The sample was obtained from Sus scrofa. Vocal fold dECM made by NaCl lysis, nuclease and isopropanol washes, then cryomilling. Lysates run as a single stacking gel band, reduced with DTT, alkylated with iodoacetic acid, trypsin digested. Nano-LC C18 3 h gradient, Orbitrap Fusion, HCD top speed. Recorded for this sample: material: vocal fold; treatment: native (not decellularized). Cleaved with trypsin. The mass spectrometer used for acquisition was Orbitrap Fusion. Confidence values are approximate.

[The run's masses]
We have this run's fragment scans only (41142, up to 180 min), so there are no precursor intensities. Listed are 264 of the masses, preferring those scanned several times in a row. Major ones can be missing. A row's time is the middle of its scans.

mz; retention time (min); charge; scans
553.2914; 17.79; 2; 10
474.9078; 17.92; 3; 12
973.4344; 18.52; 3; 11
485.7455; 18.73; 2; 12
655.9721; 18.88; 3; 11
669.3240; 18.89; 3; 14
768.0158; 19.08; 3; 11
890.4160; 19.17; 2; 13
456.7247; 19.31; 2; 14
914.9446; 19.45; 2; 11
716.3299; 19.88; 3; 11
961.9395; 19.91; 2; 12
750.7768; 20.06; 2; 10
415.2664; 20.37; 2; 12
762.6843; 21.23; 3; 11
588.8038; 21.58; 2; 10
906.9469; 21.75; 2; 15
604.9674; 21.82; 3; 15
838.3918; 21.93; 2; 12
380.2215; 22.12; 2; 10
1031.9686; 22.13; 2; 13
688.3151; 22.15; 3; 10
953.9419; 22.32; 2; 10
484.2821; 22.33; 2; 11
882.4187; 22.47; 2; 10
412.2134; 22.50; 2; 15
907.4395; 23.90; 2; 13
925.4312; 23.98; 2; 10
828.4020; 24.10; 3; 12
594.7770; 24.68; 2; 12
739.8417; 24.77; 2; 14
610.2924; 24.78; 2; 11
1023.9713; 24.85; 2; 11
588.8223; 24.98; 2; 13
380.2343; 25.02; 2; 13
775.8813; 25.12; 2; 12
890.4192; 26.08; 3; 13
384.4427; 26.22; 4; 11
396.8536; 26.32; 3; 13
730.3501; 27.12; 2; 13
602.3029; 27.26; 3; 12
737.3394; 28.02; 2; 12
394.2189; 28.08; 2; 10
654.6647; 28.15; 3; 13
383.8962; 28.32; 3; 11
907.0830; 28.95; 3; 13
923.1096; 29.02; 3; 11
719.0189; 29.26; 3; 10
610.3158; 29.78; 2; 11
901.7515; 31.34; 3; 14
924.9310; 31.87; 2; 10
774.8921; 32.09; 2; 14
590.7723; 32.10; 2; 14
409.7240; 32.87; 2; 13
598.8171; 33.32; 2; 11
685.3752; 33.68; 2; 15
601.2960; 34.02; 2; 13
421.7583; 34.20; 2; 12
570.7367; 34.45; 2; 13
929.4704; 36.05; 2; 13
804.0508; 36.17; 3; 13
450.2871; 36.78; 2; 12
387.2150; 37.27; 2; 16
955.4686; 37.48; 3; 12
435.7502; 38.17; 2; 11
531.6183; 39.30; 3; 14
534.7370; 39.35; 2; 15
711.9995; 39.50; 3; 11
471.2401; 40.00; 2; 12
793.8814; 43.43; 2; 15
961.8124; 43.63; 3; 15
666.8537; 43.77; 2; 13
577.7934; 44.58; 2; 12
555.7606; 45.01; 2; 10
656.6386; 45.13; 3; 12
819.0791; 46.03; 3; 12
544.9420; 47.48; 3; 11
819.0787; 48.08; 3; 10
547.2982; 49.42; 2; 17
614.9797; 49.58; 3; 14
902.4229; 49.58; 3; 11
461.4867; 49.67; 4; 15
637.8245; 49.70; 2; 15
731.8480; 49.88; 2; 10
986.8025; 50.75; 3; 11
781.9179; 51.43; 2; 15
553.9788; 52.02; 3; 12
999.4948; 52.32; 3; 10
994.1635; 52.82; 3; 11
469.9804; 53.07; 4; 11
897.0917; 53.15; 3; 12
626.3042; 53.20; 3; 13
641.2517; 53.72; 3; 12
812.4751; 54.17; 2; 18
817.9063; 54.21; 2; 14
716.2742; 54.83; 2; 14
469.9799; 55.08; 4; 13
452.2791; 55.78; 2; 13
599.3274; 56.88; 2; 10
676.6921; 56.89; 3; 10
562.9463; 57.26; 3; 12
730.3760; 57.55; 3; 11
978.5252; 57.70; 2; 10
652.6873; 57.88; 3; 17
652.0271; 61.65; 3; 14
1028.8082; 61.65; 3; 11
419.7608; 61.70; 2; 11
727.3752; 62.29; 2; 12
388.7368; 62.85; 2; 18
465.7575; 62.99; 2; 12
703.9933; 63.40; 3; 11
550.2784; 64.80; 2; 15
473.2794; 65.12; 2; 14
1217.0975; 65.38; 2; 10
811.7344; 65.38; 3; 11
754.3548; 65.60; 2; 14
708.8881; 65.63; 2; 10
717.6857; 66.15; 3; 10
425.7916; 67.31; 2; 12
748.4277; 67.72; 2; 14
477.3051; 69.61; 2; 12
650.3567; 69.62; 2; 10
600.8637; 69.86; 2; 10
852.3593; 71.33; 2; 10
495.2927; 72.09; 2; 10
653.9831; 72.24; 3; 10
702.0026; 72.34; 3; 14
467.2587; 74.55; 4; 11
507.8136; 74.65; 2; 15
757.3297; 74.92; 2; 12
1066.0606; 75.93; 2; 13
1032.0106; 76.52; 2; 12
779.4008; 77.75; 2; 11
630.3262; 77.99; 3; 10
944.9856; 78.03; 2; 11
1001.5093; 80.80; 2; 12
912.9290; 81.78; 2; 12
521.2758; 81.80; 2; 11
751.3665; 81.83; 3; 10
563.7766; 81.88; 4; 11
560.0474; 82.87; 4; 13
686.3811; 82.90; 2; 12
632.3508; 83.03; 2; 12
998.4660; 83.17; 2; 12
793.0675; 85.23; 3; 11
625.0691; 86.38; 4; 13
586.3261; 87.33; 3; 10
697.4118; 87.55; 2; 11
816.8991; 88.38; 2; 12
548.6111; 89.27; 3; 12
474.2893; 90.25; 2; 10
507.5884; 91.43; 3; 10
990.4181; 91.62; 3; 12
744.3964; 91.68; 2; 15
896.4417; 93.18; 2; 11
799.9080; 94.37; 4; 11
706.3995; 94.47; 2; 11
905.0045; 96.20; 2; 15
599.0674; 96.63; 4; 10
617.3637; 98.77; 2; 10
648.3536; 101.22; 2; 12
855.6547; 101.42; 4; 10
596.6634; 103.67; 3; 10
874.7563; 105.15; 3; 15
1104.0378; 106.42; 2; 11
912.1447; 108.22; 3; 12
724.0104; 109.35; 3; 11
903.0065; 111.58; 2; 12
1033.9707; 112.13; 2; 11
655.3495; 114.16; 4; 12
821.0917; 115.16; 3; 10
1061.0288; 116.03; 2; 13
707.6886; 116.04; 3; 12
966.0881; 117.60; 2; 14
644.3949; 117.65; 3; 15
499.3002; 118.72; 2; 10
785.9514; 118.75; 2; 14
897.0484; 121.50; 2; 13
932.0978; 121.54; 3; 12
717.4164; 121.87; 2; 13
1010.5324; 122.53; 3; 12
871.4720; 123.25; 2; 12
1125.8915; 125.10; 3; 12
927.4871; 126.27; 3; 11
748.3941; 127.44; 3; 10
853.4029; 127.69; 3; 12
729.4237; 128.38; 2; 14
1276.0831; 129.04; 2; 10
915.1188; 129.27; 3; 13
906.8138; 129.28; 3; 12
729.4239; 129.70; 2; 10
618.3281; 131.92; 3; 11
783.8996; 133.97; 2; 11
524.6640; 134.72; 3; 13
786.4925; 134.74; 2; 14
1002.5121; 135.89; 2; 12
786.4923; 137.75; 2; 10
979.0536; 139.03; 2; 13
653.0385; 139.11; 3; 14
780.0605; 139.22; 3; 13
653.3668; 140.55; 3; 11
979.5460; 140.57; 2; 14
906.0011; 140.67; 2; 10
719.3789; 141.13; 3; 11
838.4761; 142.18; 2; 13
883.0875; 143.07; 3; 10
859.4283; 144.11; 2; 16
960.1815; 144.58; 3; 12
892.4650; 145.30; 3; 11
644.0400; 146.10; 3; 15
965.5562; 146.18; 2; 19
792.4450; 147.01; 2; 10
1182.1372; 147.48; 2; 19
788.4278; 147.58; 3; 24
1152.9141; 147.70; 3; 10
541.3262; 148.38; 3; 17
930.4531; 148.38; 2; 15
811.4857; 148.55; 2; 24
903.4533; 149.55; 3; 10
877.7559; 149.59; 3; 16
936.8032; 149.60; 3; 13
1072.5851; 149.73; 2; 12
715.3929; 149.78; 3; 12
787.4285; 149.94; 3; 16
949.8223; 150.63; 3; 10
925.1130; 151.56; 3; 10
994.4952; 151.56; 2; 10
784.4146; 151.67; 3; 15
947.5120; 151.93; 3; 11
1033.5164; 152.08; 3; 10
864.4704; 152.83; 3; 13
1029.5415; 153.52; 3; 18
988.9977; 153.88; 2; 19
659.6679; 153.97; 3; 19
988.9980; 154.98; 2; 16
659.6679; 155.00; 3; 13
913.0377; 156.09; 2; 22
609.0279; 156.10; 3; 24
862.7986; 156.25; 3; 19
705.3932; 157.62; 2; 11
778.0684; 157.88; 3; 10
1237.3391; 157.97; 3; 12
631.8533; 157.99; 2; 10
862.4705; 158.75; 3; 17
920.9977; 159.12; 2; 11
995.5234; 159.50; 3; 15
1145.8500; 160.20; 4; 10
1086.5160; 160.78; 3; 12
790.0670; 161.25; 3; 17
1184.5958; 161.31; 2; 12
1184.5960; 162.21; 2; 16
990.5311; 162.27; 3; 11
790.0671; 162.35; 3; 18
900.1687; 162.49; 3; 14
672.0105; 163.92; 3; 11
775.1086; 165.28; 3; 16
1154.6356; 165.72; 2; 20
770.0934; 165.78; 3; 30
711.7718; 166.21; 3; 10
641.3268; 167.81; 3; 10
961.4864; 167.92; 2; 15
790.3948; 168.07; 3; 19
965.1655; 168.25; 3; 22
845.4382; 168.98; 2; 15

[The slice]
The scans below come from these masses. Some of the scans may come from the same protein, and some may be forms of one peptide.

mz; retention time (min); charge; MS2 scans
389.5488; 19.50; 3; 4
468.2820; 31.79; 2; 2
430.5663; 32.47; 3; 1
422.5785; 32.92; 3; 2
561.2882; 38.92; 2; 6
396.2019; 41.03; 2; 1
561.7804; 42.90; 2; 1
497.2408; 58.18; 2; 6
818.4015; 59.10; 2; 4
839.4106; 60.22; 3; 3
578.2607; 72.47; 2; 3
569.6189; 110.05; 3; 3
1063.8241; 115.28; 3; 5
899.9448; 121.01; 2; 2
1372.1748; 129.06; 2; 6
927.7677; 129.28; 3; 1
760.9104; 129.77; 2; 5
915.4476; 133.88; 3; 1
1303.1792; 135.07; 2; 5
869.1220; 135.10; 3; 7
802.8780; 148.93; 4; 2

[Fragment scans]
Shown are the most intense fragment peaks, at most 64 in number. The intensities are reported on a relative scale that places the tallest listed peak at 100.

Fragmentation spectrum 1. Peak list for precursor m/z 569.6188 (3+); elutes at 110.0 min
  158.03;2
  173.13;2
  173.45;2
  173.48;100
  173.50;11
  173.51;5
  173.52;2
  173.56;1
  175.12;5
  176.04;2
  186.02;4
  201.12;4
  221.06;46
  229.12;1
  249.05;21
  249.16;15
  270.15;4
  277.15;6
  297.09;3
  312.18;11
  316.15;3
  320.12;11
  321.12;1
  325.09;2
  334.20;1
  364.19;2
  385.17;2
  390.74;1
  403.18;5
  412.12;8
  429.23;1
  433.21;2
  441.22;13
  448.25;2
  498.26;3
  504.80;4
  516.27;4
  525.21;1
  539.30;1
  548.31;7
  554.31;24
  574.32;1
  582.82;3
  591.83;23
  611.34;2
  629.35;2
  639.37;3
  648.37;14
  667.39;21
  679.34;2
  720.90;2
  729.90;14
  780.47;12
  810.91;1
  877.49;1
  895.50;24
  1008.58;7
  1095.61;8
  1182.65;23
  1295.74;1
Ranked matches:
#1 SC[+58.0055]YLSSLDLLLEHR (secure)
Protein: O-acetyl-ADP-ribose deacetylase MACROD1 (A0A480L5M1)
What each peak is:
int. LS-CO 173.13
y1 175.12
int. LS 201.12
a2 221.06
int. LD 229.12
b2 249.05
int. YL-CO 249.16
int. YL 277.15
int. C[+58.0055]Y-CO 297.09
y2 312.18
int. SLD 316.15
int. C[+58.0055]Y 325.09
y5^2+ 334.20
int. YLS 364.19
y6^2+ 390.74
int. SSLD 403.18
b3 412.12
int. SLDL 429.23
y3 441.22
y7^2+ 448.25
y8^2+ 504.80
b4 525.21
y9-H2O^2+ 539.30
y9^2+ 548.31
y4 554.31
y10-H2O^2+ 582.82
y10^2+ 591.83
y11-H2O^2+ 639.37
y11^2+ 648.37
y5 667.39
y12-H2O^2+ 720.90
y12^2+ 729.90
y6 780.47
y7-H2O 877.49
y7 895.50
y8 1008.58
y9 1095.61
y10 1182.65
y11 1295.74

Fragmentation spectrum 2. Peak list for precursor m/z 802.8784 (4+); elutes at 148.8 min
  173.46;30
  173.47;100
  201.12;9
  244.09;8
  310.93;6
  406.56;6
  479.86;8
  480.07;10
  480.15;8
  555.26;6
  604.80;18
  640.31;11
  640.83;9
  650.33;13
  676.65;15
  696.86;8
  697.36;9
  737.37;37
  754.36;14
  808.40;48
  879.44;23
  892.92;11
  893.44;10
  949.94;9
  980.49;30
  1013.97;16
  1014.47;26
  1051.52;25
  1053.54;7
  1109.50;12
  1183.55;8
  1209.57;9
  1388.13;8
Ranked matches:
#1 DIK[+58.0055]EKLC[+58.0055]YVALDFENEMATAASSSSLEK (outside chance)
#2 DIKEK[+58.0055]LC[+58.0055]YVALDFENEMATAASSSSLEK (outside chance)
These differ only in where the modification sits.
Protein: Actin, alpha skeletal muscle (ACTA1, P68137), if the peptide is right
What each peak is, assuming the first:
a2 201.12
int. EN 244.09
b8^2+ 555.26
b9^2+ 604.80
b10^2+ 640.31
y6 650.33
b11^2+ 696.86
b11^2+ M+1 697.36
y7 737.37
b12^2+ 754.36
y8 808.40
y9 879.44
y10 980.49
b16^2+ 1013.97
b16^2+ M+1 1014.47
y11 1051.52

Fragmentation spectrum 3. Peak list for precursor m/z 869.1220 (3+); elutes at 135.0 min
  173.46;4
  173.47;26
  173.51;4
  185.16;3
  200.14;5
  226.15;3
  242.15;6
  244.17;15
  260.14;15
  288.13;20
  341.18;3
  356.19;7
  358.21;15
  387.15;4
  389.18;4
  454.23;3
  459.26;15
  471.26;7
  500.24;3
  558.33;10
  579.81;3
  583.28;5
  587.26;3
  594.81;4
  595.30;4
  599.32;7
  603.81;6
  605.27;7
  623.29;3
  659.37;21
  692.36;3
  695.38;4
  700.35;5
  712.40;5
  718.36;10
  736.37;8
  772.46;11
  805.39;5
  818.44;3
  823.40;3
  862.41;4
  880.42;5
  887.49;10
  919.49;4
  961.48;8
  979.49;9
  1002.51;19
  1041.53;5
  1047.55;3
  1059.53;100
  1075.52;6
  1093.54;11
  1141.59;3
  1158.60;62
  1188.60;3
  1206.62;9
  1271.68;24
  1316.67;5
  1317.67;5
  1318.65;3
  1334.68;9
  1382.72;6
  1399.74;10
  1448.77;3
Ranked matches:
#1 TWTSFLSGVNIQIVGDDLTVTNPK (secure)
Protein: a variant or close relative of Beta-enolase (ENO3, Q1KYT0)
What each peak is:
y2-H2O 226.15
int. IQ 242.15
y2 244.17
a2 260.14
b2 288.13
y3-NH3 341.18
int. NIQ 356.19
y3 358.21
int. VGDD 387.15
b3 389.18
y4 459.26
y5 558.33
y11^2+ 579.81
b5-H2O 605.27
b5 623.29
y6 659.37
b6-H2O 718.36
b6 736.37
y7 772.46
b7-H2O 805.39
b7 823.40
b8-H2O 862.41
b8 880.42
y8 887.49
b9-H2O 961.48
b9 979.49
y9 1002.51
y10-H2O 1041.53
y10 1059.53
b10-H2O 1075.52
b10 1093.54
y11 1158.60
b11-H2O 1188.60
b11 1206.62
y12 1271.68
b12-H2O 1316.67
b12-H2O M+1 1317.67
b12 1334.68
y13-NH3 1382.72
y13 1399.74

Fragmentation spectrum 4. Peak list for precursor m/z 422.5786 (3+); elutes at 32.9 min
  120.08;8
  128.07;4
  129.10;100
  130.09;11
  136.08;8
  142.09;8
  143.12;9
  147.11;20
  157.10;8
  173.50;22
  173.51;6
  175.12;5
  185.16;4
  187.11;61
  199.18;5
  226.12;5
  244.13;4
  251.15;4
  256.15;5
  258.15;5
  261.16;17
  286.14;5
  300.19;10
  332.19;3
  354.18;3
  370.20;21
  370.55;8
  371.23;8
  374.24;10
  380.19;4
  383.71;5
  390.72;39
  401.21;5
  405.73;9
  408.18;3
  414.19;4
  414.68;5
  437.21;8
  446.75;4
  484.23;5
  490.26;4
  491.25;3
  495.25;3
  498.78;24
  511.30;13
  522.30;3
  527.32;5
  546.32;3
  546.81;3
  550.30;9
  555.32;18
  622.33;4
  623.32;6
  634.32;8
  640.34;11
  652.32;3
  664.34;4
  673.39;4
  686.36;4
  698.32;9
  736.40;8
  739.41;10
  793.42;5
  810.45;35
Ranked matches:
#1 GVLK[+58.0055]AVEHINK (favoured)
Protein: Beta-enolase (ENO3, Q1KYT0), if the peptide is right
What each peak is:
a2 129.10
y1-NH3 130.09
y1 147.11
b2 157.10
y2-NH3 244.13
int. HI 251.15
y4^2+ 256.15
int. K[+58.0055]A 258.15
y2 261.16
int. LK[+58.0055] 300.19
y9^3+ 370.55
int. LK[+58.0055]A 371.23
y3 374.24
int. EHI 380.19
y7^2+ 405.73
int. AVEH 437.21
b8^2+ 446.75
y8-NH3^2+ 490.26
y8^2+ 498.78
y4 511.30
b5 527.32
y9-H2O^2+ 546.32
y9-NH3^2+ 546.81
y9^2+ 555.32
y5-H2O 622.33
y5-NH3 623.32
y5 640.34
y6 739.41
y7-NH3 793.42
y7 810.45

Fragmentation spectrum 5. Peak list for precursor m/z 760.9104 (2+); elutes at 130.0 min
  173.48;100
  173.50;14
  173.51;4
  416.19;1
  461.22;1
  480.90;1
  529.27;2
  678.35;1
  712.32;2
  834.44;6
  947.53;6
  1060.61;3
Ranked matches:
#1 FGANAILGVSLAVC[+58.0055]K (probable)
Protein: Beta-enolase (ENO3, Q1KYT0)
What each peak is:
b5 461.22
y6 678.35
y8 834.44
y9 947.53
y10 1060.61

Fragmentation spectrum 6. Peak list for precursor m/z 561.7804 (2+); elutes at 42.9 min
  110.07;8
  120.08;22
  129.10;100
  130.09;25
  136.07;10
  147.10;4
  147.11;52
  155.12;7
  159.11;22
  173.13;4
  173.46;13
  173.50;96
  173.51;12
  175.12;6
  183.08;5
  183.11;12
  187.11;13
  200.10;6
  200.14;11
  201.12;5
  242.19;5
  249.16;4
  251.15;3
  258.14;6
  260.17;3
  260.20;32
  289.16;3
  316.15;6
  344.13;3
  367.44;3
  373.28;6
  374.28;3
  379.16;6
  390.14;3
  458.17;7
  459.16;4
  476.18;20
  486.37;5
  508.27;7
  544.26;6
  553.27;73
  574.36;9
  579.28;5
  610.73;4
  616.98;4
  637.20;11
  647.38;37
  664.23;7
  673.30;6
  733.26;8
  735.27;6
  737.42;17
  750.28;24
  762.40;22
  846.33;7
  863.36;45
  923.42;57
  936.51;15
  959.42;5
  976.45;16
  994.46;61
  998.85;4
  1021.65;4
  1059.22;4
Ranked matches:
#1 KAC[+58.0055]N[+0.9840]C[+58.0055]LLLK (secure)
Protein: Beta-enolase (ENO3, Q1KYT0)
What each peak is:
y1-H2O 129.10
y1-NH3 130.09
y1 147.11
b2-NH3 183.11
b2 200.14
y2-H2O 242.19
y2 260.20
b3-NH3 344.13
y3 373.28
b4-H2O 458.17
b4-NH3 459.16
b4 476.18
y4 486.37
parent-NH3^2+ 553.27
b5 637.20
y5 647.38
b6-NH3 733.26
b6 750.28
y6 762.40
b7-NH3 846.33
b7 863.36
y7 923.42
b8-NH3 959.42
b8 976.45
y8 994.46

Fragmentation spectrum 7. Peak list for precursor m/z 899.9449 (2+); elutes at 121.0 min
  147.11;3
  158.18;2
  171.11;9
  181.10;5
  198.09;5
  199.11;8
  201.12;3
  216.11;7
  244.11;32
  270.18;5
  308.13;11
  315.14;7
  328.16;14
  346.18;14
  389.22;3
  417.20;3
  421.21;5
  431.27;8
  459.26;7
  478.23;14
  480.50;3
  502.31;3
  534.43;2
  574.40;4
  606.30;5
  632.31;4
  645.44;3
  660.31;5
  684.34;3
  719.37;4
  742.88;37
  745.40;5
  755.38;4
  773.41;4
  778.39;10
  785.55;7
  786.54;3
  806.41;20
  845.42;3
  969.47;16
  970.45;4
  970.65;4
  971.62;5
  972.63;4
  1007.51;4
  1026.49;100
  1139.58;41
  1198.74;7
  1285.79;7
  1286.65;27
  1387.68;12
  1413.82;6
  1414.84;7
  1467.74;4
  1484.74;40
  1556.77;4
Ranked matches:
#1 GWAPTFIGYSLQGLC[+58.0055]K (secure)
Protein: Solute carrier family 25 member 3 (SLC25A3, A0A287BGP7)
What each peak is:
y1 147.11
int. IG 171.11
int. PT-H2O 181.10
int. PT 199.11
int. SL 201.12
a2 216.11
b2 244.11
y2 308.13
b3 315.14
int. PTF-H2O 328.16
int. PTF 346.18
y3 421.21
int. PTFI 459.26
y4 478.23
y5 606.30
b6 660.31
y6 719.37
y13^2+ 742.88
a7 745.40
b7-H2O 755.38
b7 773.41
y14^2+ 778.39
y7 806.41
y8 969.47
y9 1026.49
y10 1139.58
y11 1286.65
y12 1387.68
y13 1484.74

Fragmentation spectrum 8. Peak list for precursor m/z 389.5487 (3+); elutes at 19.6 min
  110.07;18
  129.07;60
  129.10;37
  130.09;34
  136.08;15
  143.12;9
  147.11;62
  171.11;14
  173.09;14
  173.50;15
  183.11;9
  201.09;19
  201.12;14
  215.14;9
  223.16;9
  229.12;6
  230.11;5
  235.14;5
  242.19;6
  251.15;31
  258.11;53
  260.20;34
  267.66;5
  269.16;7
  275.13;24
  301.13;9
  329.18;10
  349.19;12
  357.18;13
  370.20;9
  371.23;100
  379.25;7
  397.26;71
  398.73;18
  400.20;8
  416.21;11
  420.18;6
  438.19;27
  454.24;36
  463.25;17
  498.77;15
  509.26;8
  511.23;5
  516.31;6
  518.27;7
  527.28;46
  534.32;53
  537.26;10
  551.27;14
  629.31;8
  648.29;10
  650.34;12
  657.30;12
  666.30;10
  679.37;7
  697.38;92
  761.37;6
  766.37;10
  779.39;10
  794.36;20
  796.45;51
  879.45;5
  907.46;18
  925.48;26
Ranked matches:
#1 IGAEVYHHLK (secure)
Protein: Beta-enolase (ENO3, Q1KYT0)
What each peak is:
imm. H 110.07
int. GA 129.07
y1-H2O 129.10
y1-NH3 130.09
imm. Y 136.08
a2 143.12
y1 147.11
b2 171.11
int. AE-CO 173.09
int. AE 201.09
int. EV-CO 201.12
int. HL-CO 223.16
int. EV 229.12
y2-H2O 242.19
int. HL 251.15
int. GAE 258.11
y2 260.20
y4^2+ 267.66
int. HH 275.13
int. YH 301.13
y5^2+ 349.19
int. GAEV 357.18
y3-H2O 379.25
y3 397.26
y6^2+ 398.73
int. VYH 400.20
int. YHH 438.19
y7-H2O^2+ 454.24
y7^2+ 463.25
y8^2+ 498.77
y4-H2O 516.31
y9-H2O^2+ 518.27
y9^2+ 527.28
y4 534.32
int. VYHH 537.26
int. YHHL 551.27
y5 697.38
y6 796.45
y7 925.48

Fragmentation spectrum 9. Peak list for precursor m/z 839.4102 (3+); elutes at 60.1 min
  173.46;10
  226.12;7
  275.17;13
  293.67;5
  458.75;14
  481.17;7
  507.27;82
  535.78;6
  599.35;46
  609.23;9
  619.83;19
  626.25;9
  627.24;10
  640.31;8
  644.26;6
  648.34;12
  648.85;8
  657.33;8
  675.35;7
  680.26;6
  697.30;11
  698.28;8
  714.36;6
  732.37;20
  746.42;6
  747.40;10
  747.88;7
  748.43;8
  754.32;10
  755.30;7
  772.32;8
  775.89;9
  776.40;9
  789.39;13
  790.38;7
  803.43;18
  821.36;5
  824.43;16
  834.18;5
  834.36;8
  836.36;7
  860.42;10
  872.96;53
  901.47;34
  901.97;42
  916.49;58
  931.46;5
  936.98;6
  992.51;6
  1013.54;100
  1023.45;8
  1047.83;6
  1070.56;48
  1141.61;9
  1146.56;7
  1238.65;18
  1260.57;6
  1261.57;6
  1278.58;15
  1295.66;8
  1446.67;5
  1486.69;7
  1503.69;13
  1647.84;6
Ranked matches: unknown

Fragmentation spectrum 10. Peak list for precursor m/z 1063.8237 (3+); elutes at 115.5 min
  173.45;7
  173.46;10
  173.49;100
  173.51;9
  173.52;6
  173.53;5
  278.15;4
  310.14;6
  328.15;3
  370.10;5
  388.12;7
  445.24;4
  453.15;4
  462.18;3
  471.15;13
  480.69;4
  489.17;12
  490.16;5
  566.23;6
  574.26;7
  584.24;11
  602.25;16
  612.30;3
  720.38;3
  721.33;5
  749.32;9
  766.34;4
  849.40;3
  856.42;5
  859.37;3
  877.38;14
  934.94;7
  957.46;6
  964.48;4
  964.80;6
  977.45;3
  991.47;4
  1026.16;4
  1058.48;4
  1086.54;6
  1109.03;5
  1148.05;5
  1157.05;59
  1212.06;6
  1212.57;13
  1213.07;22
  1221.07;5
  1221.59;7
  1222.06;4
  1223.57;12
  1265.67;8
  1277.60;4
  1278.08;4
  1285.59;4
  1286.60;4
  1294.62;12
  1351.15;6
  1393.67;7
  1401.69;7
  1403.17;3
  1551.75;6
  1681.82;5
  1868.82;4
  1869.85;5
Ranked matches:
#1 C[+58.0055]PETLFQPSFIGMESAGIHETTYNSIMK (secure)
Protein: Actin, alpha skeletal muscle (ACTA1, P68137)
What each peak is:
y2 278.15
int. PET-H2O 310.14
int. PET 328.15
b3-H2O 370.10
b3 388.12
int. PSFI 445.24
b4-H2O 471.15
b4 489.17
a5 574.26
b5-H2O 584.24
b5 602.25
y10^2+ 612.30
b6 749.32
y7 856.42
b7-H2O 859.37
b7 877.38
y17^2+ 934.94
y8 957.46
y18^2+ 991.47
y9 1086.54
y21-H2O^2+ 1148.05
y21^2+ 1157.05
y22-H2O^2+ 1212.06
y22-NH3^2+ 1212.57
y22-NH3^2+ M+1 1213.07
y22^2+ 1221.07
y10 1223.57
y23-H2O^2+ 1285.59
y23^2+ 1294.62
y24^2+ 1351.15
y12 1393.67
y25^2+ 1401.69
y14 1551.75
y17 1868.82

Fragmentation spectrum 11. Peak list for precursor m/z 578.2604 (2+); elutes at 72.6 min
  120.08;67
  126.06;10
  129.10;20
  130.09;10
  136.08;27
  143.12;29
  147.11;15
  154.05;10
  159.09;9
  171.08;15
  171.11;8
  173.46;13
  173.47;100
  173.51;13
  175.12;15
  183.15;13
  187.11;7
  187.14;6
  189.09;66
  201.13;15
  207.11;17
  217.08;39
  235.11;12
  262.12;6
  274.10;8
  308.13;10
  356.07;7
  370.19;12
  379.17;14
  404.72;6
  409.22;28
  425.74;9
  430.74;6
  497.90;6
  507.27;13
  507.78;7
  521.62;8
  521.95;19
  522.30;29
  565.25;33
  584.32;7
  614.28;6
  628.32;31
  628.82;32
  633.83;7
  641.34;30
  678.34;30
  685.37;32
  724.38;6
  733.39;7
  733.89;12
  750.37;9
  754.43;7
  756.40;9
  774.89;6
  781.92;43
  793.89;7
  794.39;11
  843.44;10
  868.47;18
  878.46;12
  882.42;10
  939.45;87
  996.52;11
Ranked matches:
#1 SEGGFIWAC[+58.0055]K (secure)
Protein: Isocitrate dehydrogenase [NADP] (IDH1, A0A8D1EGL4)
What each peak is:
imm. F 120.08
y1-H2O 129.10
y1-NH3 130.09
y1 147.11
imm. W 159.09
a2 189.09
b2 217.08
int. GGF 262.12
b3 274.10
y2 308.13
y3 379.17
y4 565.25
y5 678.34
y7 882.42
y8 939.45

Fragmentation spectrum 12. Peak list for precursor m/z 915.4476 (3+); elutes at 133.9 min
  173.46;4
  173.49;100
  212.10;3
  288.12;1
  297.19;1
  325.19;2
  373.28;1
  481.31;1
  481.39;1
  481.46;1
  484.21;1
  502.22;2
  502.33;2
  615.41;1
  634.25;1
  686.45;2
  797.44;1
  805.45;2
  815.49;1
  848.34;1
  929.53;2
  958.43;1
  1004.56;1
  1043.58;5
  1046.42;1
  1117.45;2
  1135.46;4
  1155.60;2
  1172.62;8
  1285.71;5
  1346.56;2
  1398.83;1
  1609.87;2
Ranked matches:
#1 DATN[+0.9840]VGDEGGFAPNILENNEALELLK (probable)
Protein: Beta-enolase (ENO3, Q1KYT0)
What each peak is:
b3 288.12
int. PNI 325.19
y3 373.28
b5-H2O 484.21
b5 502.22
y4 502.33
y5 615.41
y6 686.45
y14^2+ 805.45
y7 815.49
y8 929.53
y9 1043.58
b11-H2O 1046.42
b12-H2O 1117.45
b12 1135.46
y10-NH3 1155.60
y10 1172.62
y11 1285.71
b14 1346.56

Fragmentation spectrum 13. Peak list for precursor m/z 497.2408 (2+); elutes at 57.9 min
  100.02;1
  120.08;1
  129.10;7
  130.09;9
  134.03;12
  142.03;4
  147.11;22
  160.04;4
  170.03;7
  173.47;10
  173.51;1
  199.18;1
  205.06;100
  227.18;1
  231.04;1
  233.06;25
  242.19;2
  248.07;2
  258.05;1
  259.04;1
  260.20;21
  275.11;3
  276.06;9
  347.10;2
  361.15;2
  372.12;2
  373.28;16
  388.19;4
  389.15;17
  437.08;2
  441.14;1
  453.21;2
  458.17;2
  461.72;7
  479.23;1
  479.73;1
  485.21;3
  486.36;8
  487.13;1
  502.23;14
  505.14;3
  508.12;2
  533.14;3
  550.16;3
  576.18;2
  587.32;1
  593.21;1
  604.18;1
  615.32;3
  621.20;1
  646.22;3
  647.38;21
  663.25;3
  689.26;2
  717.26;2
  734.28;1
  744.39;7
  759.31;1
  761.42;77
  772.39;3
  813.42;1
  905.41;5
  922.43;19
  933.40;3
Relative to scan 6, this peptide measures about 129.08 Da lighter. The peaks in common include that scan's y1, y2, y3, y4 and y5. Moved by the same mass: scan 6's b4 to 347.10 (b3 here), b5 to 508.12 (b4 here), b6 to 621.20 (b5 here), b7 to 734.28 (b6 here).
Ranked matches:
#1 AC[+58.0055]NC[+58.0055]LLLK (secure)
Protein: Beta-enolase (ENO3, Q1KYT0)
What each peak is:
y1-H2O 129.10
y1-NH3 130.09
y1 147.11
int. LL-CO 199.18
a2 205.06
int. LL 227.18
b2 233.06
y2-H2O 242.19
int. C[+58.0055]N-CO 248.07
y2 260.20
int. C[+58.0055]L 275.11
int. C[+58.0055]N 276.06
b3 347.10
y3 373.28
int. C[+58.0055]LL 388.19
int. NC[+58.0055]L 389.15
int. C[+58.0055]NC[+58.0055] 437.08
y7-NH3^2+ 453.21
y7^2+ 461.72
y4 486.36
int. NC[+58.0055]LL 502.23
b4 508.12
int. C[+58.0055]NC[+58.0055]L 550.16
a5 593.21
b5-NH3 604.18
b5 621.20
y5 647.38
b6-NH3 717.26
b6 734.28
y6-NH3 744.39
y6 761.42
y7-NH3 905.41
y7 922.43

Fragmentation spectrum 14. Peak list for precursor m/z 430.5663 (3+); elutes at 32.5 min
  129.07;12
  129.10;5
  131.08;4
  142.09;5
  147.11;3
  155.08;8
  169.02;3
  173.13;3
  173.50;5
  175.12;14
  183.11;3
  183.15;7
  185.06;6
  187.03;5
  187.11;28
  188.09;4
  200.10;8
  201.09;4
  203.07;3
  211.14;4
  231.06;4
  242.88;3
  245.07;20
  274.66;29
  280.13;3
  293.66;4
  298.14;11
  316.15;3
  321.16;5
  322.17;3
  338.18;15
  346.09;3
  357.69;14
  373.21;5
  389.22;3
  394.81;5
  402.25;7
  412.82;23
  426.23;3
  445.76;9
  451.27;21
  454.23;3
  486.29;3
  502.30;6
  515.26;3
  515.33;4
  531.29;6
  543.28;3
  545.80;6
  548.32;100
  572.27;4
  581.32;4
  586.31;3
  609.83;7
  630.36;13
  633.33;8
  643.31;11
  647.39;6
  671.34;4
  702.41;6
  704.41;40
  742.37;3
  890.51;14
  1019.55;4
Ranked matches:
#1 AGAAEK[+58.0055]GVPLYR (favoured)
Protein: Beta-enolase (ENO3, Q1KYT0), if the peptide is right
What each peak is:
b2 129.07
y1 175.12
int. PL-CO 183.15
b3 200.10
int. AE 201.09
int. PL 211.14
y4^2+ 274.66
int. EK[+58.0055]-H2O 298.14
int. EK[+58.0055] 316.15
y2-NH3 321.16
y2 338.18
y7^2+ 445.76
y3 451.27
y4-NH3 531.29
y9^2+ 545.80
y4 548.32
y10^2+ 581.32
y11^2+ 609.83
y5-NH3 630.36
b7 643.31
y5 647.39
y6 704.41
b8 742.37
y7 890.51
y8 1019.55

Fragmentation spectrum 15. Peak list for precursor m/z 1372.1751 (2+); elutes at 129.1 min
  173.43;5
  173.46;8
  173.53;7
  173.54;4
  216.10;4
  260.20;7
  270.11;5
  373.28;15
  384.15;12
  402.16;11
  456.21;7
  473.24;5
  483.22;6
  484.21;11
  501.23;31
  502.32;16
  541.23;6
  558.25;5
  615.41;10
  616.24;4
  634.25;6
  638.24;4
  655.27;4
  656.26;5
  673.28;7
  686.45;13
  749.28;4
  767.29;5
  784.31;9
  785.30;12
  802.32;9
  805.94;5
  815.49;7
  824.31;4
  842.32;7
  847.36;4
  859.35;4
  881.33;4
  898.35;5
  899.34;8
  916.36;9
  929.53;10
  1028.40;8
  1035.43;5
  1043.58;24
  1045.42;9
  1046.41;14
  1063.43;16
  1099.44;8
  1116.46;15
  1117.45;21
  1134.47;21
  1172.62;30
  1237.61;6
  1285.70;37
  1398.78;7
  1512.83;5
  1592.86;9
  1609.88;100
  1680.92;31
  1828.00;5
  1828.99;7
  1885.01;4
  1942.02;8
Compared with scan 12, this peptide measures about 0.99 Da lighter. The peaks in common include scan 12's y4, y5, y6, y7, y8, y9, y10 and y11. Shifted by that mass: that scan's b5 to 501.23, b12 to 1134.47.
Ranked matches:
#1 DATNVGDEGGFAPNILENNEALELLK (secure)
Protein: Beta-enolase (ENO3, Q1KYT0)
What each peak is:
int. TN 216.10
y2 260.20
b3-H2O 270.11
y3 373.28
b4-H2O 384.15
b4 402.16
a5 473.24
b5-H2O 483.22
b5-NH3 484.21
b5 501.23
y4 502.32
b6-NH3 541.23
b6 558.25
y5 615.41
b7-H2O 655.27
b7-NH3 656.26
b7 673.28
y6 686.45
b8-H2O 784.31
b8-NH3 785.30
b8 802.32
y7 815.49
b9-NH3 842.32
b10-H2O 898.35
b10-NH3 899.34
b10 916.36
y8 929.53
a11 1035.43
y9 1043.58
b11-H2O 1045.42
b11-NH3 1046.41
b11 1063.43
b12-H2O 1116.46
b12-NH3 1117.45
b12 1134.47
y10 1172.62
y11 1285.70
y12 1398.78
y13 1512.83
y14-NH3 1592.86
y14 1609.88
y15 1680.92
y16 1828.00
y16 M+1 1828.99
y17 1885.01
y18 1942.02

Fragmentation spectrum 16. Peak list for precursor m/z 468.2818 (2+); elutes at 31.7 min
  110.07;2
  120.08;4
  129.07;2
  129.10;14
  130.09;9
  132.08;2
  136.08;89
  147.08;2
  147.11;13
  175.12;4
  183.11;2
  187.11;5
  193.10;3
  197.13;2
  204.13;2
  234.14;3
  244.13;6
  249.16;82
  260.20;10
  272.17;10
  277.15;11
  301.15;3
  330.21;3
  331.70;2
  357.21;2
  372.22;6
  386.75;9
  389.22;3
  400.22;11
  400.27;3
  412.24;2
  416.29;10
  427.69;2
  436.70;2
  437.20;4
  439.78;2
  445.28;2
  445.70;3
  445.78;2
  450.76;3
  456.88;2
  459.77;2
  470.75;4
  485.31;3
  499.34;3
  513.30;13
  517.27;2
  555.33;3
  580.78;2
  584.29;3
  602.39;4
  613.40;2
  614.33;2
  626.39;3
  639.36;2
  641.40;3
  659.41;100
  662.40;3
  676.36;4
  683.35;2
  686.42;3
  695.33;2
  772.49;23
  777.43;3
Ranked matches:
#1 YLGK[+58.0055]GVLK (favoured)
Protein: Beta-enolase (ENO3, Q1KYT0), if the peptide is right
What each peak is:
y1-H2O 129.10
y1-NH3 130.09
imm. Y 136.08
y1 147.11
int. GK[+58.0055] 244.13
a2 249.16
y2 260.20
b2 277.15
int. GK[+58.0055]G 301.15
y6^2+ 330.21
int. LGK[+58.0055] 357.21
y7^2+ 386.75
int. GK[+58.0055]GV 400.22
y4 416.29
parent-NH3^2+ 459.77
y5 602.39
y6 659.41
b6 676.36
y7 772.49

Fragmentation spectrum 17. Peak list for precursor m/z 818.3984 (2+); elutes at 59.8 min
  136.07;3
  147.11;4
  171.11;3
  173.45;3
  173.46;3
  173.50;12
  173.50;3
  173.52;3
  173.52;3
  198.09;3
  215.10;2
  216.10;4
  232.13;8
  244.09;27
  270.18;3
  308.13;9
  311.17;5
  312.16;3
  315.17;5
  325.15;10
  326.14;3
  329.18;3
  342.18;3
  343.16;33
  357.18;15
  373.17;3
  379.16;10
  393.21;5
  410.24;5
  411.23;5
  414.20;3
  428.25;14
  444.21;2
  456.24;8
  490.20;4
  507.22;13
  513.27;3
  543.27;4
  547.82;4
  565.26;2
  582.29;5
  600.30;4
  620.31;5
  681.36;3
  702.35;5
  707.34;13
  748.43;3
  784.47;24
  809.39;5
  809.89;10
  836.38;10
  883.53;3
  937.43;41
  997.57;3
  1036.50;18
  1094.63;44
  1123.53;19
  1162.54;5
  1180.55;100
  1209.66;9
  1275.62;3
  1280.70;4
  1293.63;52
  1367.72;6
Ranked matches:
#1 VN[+0.9840]QIGSVTESIQAC[+58.0055]K (uncertain)
#2 VN[+0.9840]QIGSVTESLQAC[+58.0055]K (uncertain)
Leucine and isoleucine cannot be told apart here.
Protein: Beta-enolase (ENO3, Q1KYT0)
What each peak is, assuming the first:
y1 147.11
int. IG 171.11
b2 215.10
int. N[+0.9840]Q-CO 216.10
int. N[+0.9840]Q 244.09
y2 308.13
int. SIQ-H2O 311.17
a3 315.17
b3-H2O 325.15
b3-NH3 326.14
int. SIQ 329.18
b3 343.16
int. N[+0.9840]QI 357.18
y3 379.16
int. N[+0.9840]QIG 414.20
a4 428.25
b4 456.24
y4-NH3 490.20
y4 507.22
b5 513.27
b6-H2O 582.29
b6 600.30
y5 620.31
b7-H2O 681.36
y13-H2O^2+ 702.35
y6 707.34
parent-H2O^2+ 809.39
parent-NH3^2+ 809.89
y7 836.38
y8 937.43
y9 1036.50
y10 1123.53
y11-H2O 1162.54
y11 1180.55
y12-H2O 1275.62
y12 1293.63

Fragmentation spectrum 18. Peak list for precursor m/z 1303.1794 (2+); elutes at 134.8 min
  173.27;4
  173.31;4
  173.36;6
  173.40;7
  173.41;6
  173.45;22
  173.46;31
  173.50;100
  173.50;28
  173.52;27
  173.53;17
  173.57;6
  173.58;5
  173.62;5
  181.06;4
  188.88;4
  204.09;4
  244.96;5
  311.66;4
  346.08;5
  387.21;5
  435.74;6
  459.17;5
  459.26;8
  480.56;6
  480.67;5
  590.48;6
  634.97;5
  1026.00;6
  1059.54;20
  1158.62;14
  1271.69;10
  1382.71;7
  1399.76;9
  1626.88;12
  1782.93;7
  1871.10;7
Same neutral mass as scan 3, in a different charge state and at about the same time. Recurring here: scan 3's y4, y10, y11, y12 and y13.
Ranked matches:
#1 TWTSFLSGVNIQIVGDDLTVTNPK (probable)
Protein: a variant or close relative of Beta-enolase (ENO3, Q1KYT0)
What each peak is:
y4 459.26
y10 1059.54
y11 1158.62
y12 1271.69
y13-NH3 1382.71
y13 1399.76
y15 1626.88
y17 1782.93

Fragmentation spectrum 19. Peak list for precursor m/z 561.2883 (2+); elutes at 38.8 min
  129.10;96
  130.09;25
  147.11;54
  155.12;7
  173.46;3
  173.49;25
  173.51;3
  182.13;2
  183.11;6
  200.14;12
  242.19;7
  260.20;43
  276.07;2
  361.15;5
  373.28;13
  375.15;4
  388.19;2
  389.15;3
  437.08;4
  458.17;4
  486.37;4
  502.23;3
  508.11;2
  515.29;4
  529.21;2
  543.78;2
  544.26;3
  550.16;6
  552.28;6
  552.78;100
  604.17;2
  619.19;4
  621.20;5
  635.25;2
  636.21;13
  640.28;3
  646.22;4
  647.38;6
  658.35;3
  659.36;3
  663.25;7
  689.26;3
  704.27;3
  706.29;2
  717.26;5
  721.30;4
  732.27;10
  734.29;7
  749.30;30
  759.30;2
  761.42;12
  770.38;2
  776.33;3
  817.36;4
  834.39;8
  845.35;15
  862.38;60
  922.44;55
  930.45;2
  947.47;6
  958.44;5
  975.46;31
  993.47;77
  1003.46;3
Relative to scan 6, the neutral mass is about 0.98 Da lighter. Shared peaks include scan 6's b2, y1, y2, y3, y4 and y5. Moved by the same mass: that scan's b5 to 636.21, b6 to 749.30, b7 to 862.38, b8 to 975.46, y6 to 761.42.
Ranked matches:
#1 KAC[+58.0055]NC[+58.0055]LLLK (secure)
Protein: Beta-enolase (ENO3, Q1KYT0)
What each peak is:
y1-H2O 129.10
y1-NH3 130.09
y1 147.11
b2-H2O 182.13
b2-NH3 183.11
b2 200.14
y2-H2O 242.19
y2 260.20
int. C[+58.0055]N 276.07
b3 361.15
y3 373.28
b6^2+ 375.15
int. C[+58.0055]LL 388.19
int. NC[+58.0055]L 389.15
int. C[+58.0055]NC[+58.0055] 437.08
b4-NH3 458.17
y4 486.37
int. NC[+58.0055]LL 502.23
int. AC[+58.0055]NC[+58.0055] 508.11
int. C[+58.0055]NC[+58.0055]L 550.16
parent-H2O^2+ 552.28
parent-NH3^2+ 552.78
b5-NH3 619.19
b5 636.21
y5 647.38
a6 721.30
b6-NH3 732.27
b6 749.30
y6 761.42
a7 834.39
b7-NH3 845.35
b7 862.38
y7 922.44
a8 947.47
b8-NH3 958.44
b8 975.46
y8 993.47

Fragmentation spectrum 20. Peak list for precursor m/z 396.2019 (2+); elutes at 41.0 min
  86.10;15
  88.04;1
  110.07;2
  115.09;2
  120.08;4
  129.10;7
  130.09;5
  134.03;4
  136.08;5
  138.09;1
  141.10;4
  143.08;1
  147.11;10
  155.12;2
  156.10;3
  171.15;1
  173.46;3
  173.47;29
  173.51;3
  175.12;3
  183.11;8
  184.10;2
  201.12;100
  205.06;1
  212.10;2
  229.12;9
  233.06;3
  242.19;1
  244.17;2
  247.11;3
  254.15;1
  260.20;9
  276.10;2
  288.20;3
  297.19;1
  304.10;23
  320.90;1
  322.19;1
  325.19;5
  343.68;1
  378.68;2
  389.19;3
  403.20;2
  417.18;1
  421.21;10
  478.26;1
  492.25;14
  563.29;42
Ranked matches:
#1 DLAAC[+58.0055]IK (secure)
Protein: Isocitrate dehydrogenase [NADP] (IDH1, A0A8D1EGL4)
What each peak is:
imm. L/I 86.10
a1 88.04
int. AA-CO 115.09
y1-H2O 129.10
y1-NH3 130.09
int. AA 143.08
y1 147.11
a2 201.12
int. AC[+58.0055]-CO 205.06
b2 229.12
int. AC[+58.0055] 233.06
y2-H2O 242.19
y2 260.20
int. AAC[+58.0055] 304.10
y3-H2O 403.20
int. LAAC[+58.0055] 417.18
y3 421.21
y4 492.25
y5 563.29

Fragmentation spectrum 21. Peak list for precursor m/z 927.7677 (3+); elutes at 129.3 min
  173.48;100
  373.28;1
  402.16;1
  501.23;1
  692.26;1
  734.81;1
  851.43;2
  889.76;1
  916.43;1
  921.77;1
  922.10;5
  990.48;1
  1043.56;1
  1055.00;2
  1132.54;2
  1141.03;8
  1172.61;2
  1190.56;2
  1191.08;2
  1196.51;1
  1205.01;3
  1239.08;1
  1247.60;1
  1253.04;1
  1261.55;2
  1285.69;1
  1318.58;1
Ranked matches:
#1 DATNVGDEGGFAPNILENNEALELLK with a calcium ion in place of two protons (+37.947 Da); the site is not settled (uncertain)
Protein: Beta-enolase (ENO3, Q1KYT0), if the peptide is right
What each peak is:
y3 373.28
b4 402.16
b5 501.23
parent-H2O^3+ 921.77
parent-NH3^3+ 922.10
y9 1043.56
y19^2+ 1055.00
y21-NH3^2+ 1132.54
y21^2+ 1141.03
y10 1172.61
y22^2+ 1190.56
y23-NH3^2+ 1239.08
y23^2+ 1247.60
y11 1285.69

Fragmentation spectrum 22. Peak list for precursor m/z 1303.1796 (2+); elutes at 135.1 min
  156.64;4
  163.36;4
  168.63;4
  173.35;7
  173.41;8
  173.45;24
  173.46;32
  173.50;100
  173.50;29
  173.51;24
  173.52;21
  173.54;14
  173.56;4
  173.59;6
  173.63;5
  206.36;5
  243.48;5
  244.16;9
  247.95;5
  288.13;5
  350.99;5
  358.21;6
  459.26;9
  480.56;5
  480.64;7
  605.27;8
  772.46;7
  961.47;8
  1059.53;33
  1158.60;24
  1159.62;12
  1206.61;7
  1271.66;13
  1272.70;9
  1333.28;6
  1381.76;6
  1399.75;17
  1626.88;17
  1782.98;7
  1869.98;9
The same precursor as scan 18 and at about the same time. The peaks in common include scan 18's y4, y10, y11, y12, y13 and y15.
Ranked matches:
#1 TWTSFLSGVNIQIVGDDLTVTNPK (secure)
Protein: a variant or close relative of Beta-enolase (ENO3, Q1KYT0)
What each peak is:
y2 244.16
b2 288.13
y3 358.21
y4 459.26
b5-H2O 605.27
y7 772.46
b9-H2O 961.47
y10 1059.53
y11 1158.60
y22^2+ 1159.62
b11 1206.61
y12 1271.66
y13-H2O 1381.76
y13 1399.75
y15 1626.88
y17 1782.98
y18 1869.98

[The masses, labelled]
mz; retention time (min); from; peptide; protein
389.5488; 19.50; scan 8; IGAEVYHHLK; ENO3
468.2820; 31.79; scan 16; YLGK[+58.0055]GVLK (uncertain); ENO3, if the peptide is right
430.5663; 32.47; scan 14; AGAAEK[+58.0055]GVPLYR (uncertain); ENO3, if the peptide is right
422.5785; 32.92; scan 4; GVLK[+58.0055]AVEHINK (uncertain); ENO3, if the peptide is right
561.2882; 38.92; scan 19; KAC[+58.0055]NC[+58.0055]LLLK; ENO3
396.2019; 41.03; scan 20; DLAAC[+58.0055]IK; IDH1
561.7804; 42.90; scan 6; KAC[+58.0055]N[+0.9840]C[+58.0055]LLLK; ENO3
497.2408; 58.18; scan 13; AC[+58.0055]NC[+58.0055]LLLK; ENO3
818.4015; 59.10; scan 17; VN[+0.9840]QIGSVTESIQAC[+58.0055]K (I or L uncertain); ENO3
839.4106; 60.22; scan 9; unknown; -
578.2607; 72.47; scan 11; SEGGFIWAC[+58.0055]K; IDH1
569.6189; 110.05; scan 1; SC[+58.0055]YLSSLDLLLEHR; O-acetyl-ADP-ribose deacetylase MACROD1 (A0A480L5M1)
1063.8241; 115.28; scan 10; C[+58.0055]PETLFQPSFIGMESAGIHETTYNSIMK; ACTA1
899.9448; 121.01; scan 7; GWAPTFIGYSLQGLC[+58.0055]K; SLC25A3
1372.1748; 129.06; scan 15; DATNVGDEGGFAPNILENNEALELLK; ENO3
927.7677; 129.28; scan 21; DATNVGDEGGFAPNILENNEALELLK plus a calcium ion in place of two protons (+37.947 Da), site not determined (only a guess); ENO3, if the peptide is right
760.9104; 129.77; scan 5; FGANAILGVSLAVC[+58.0055]K; ENO3
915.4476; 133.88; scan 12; DATN[+0.9840]VGDEGGFAPNILENNEALELLK; ENO3
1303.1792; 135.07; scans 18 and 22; TWTSFLSGVNIQIVGDDLTVTNPK; a variant or close relative of ENO3
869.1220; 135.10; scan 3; TWTSFLSGVNIQIVGDDLTVTNPK; a variant or close relative of ENO3
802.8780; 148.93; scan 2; DIK[+58.0055]EKLC[+58.0055]YVALDFENEMATAASSSSLEK (only a guess); ACTA1, if the peptide is right

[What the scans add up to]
- Scans 3, 5, 6, 8, 12, 13, 15, 17, 18, 19 and 22: 7 peptides of Beta-enolase (ENO3, Q1KYT0) or of its close relatives. Scans 4, 14, 16 and 21 may belong here too.
- Scans 11 and 20: 2 peptides of Isocitrate dehydrogenase [NADP] (IDH1, A0A8D1EGL4). These scans cover residues 310-319 and 424-430 of its 463 residues.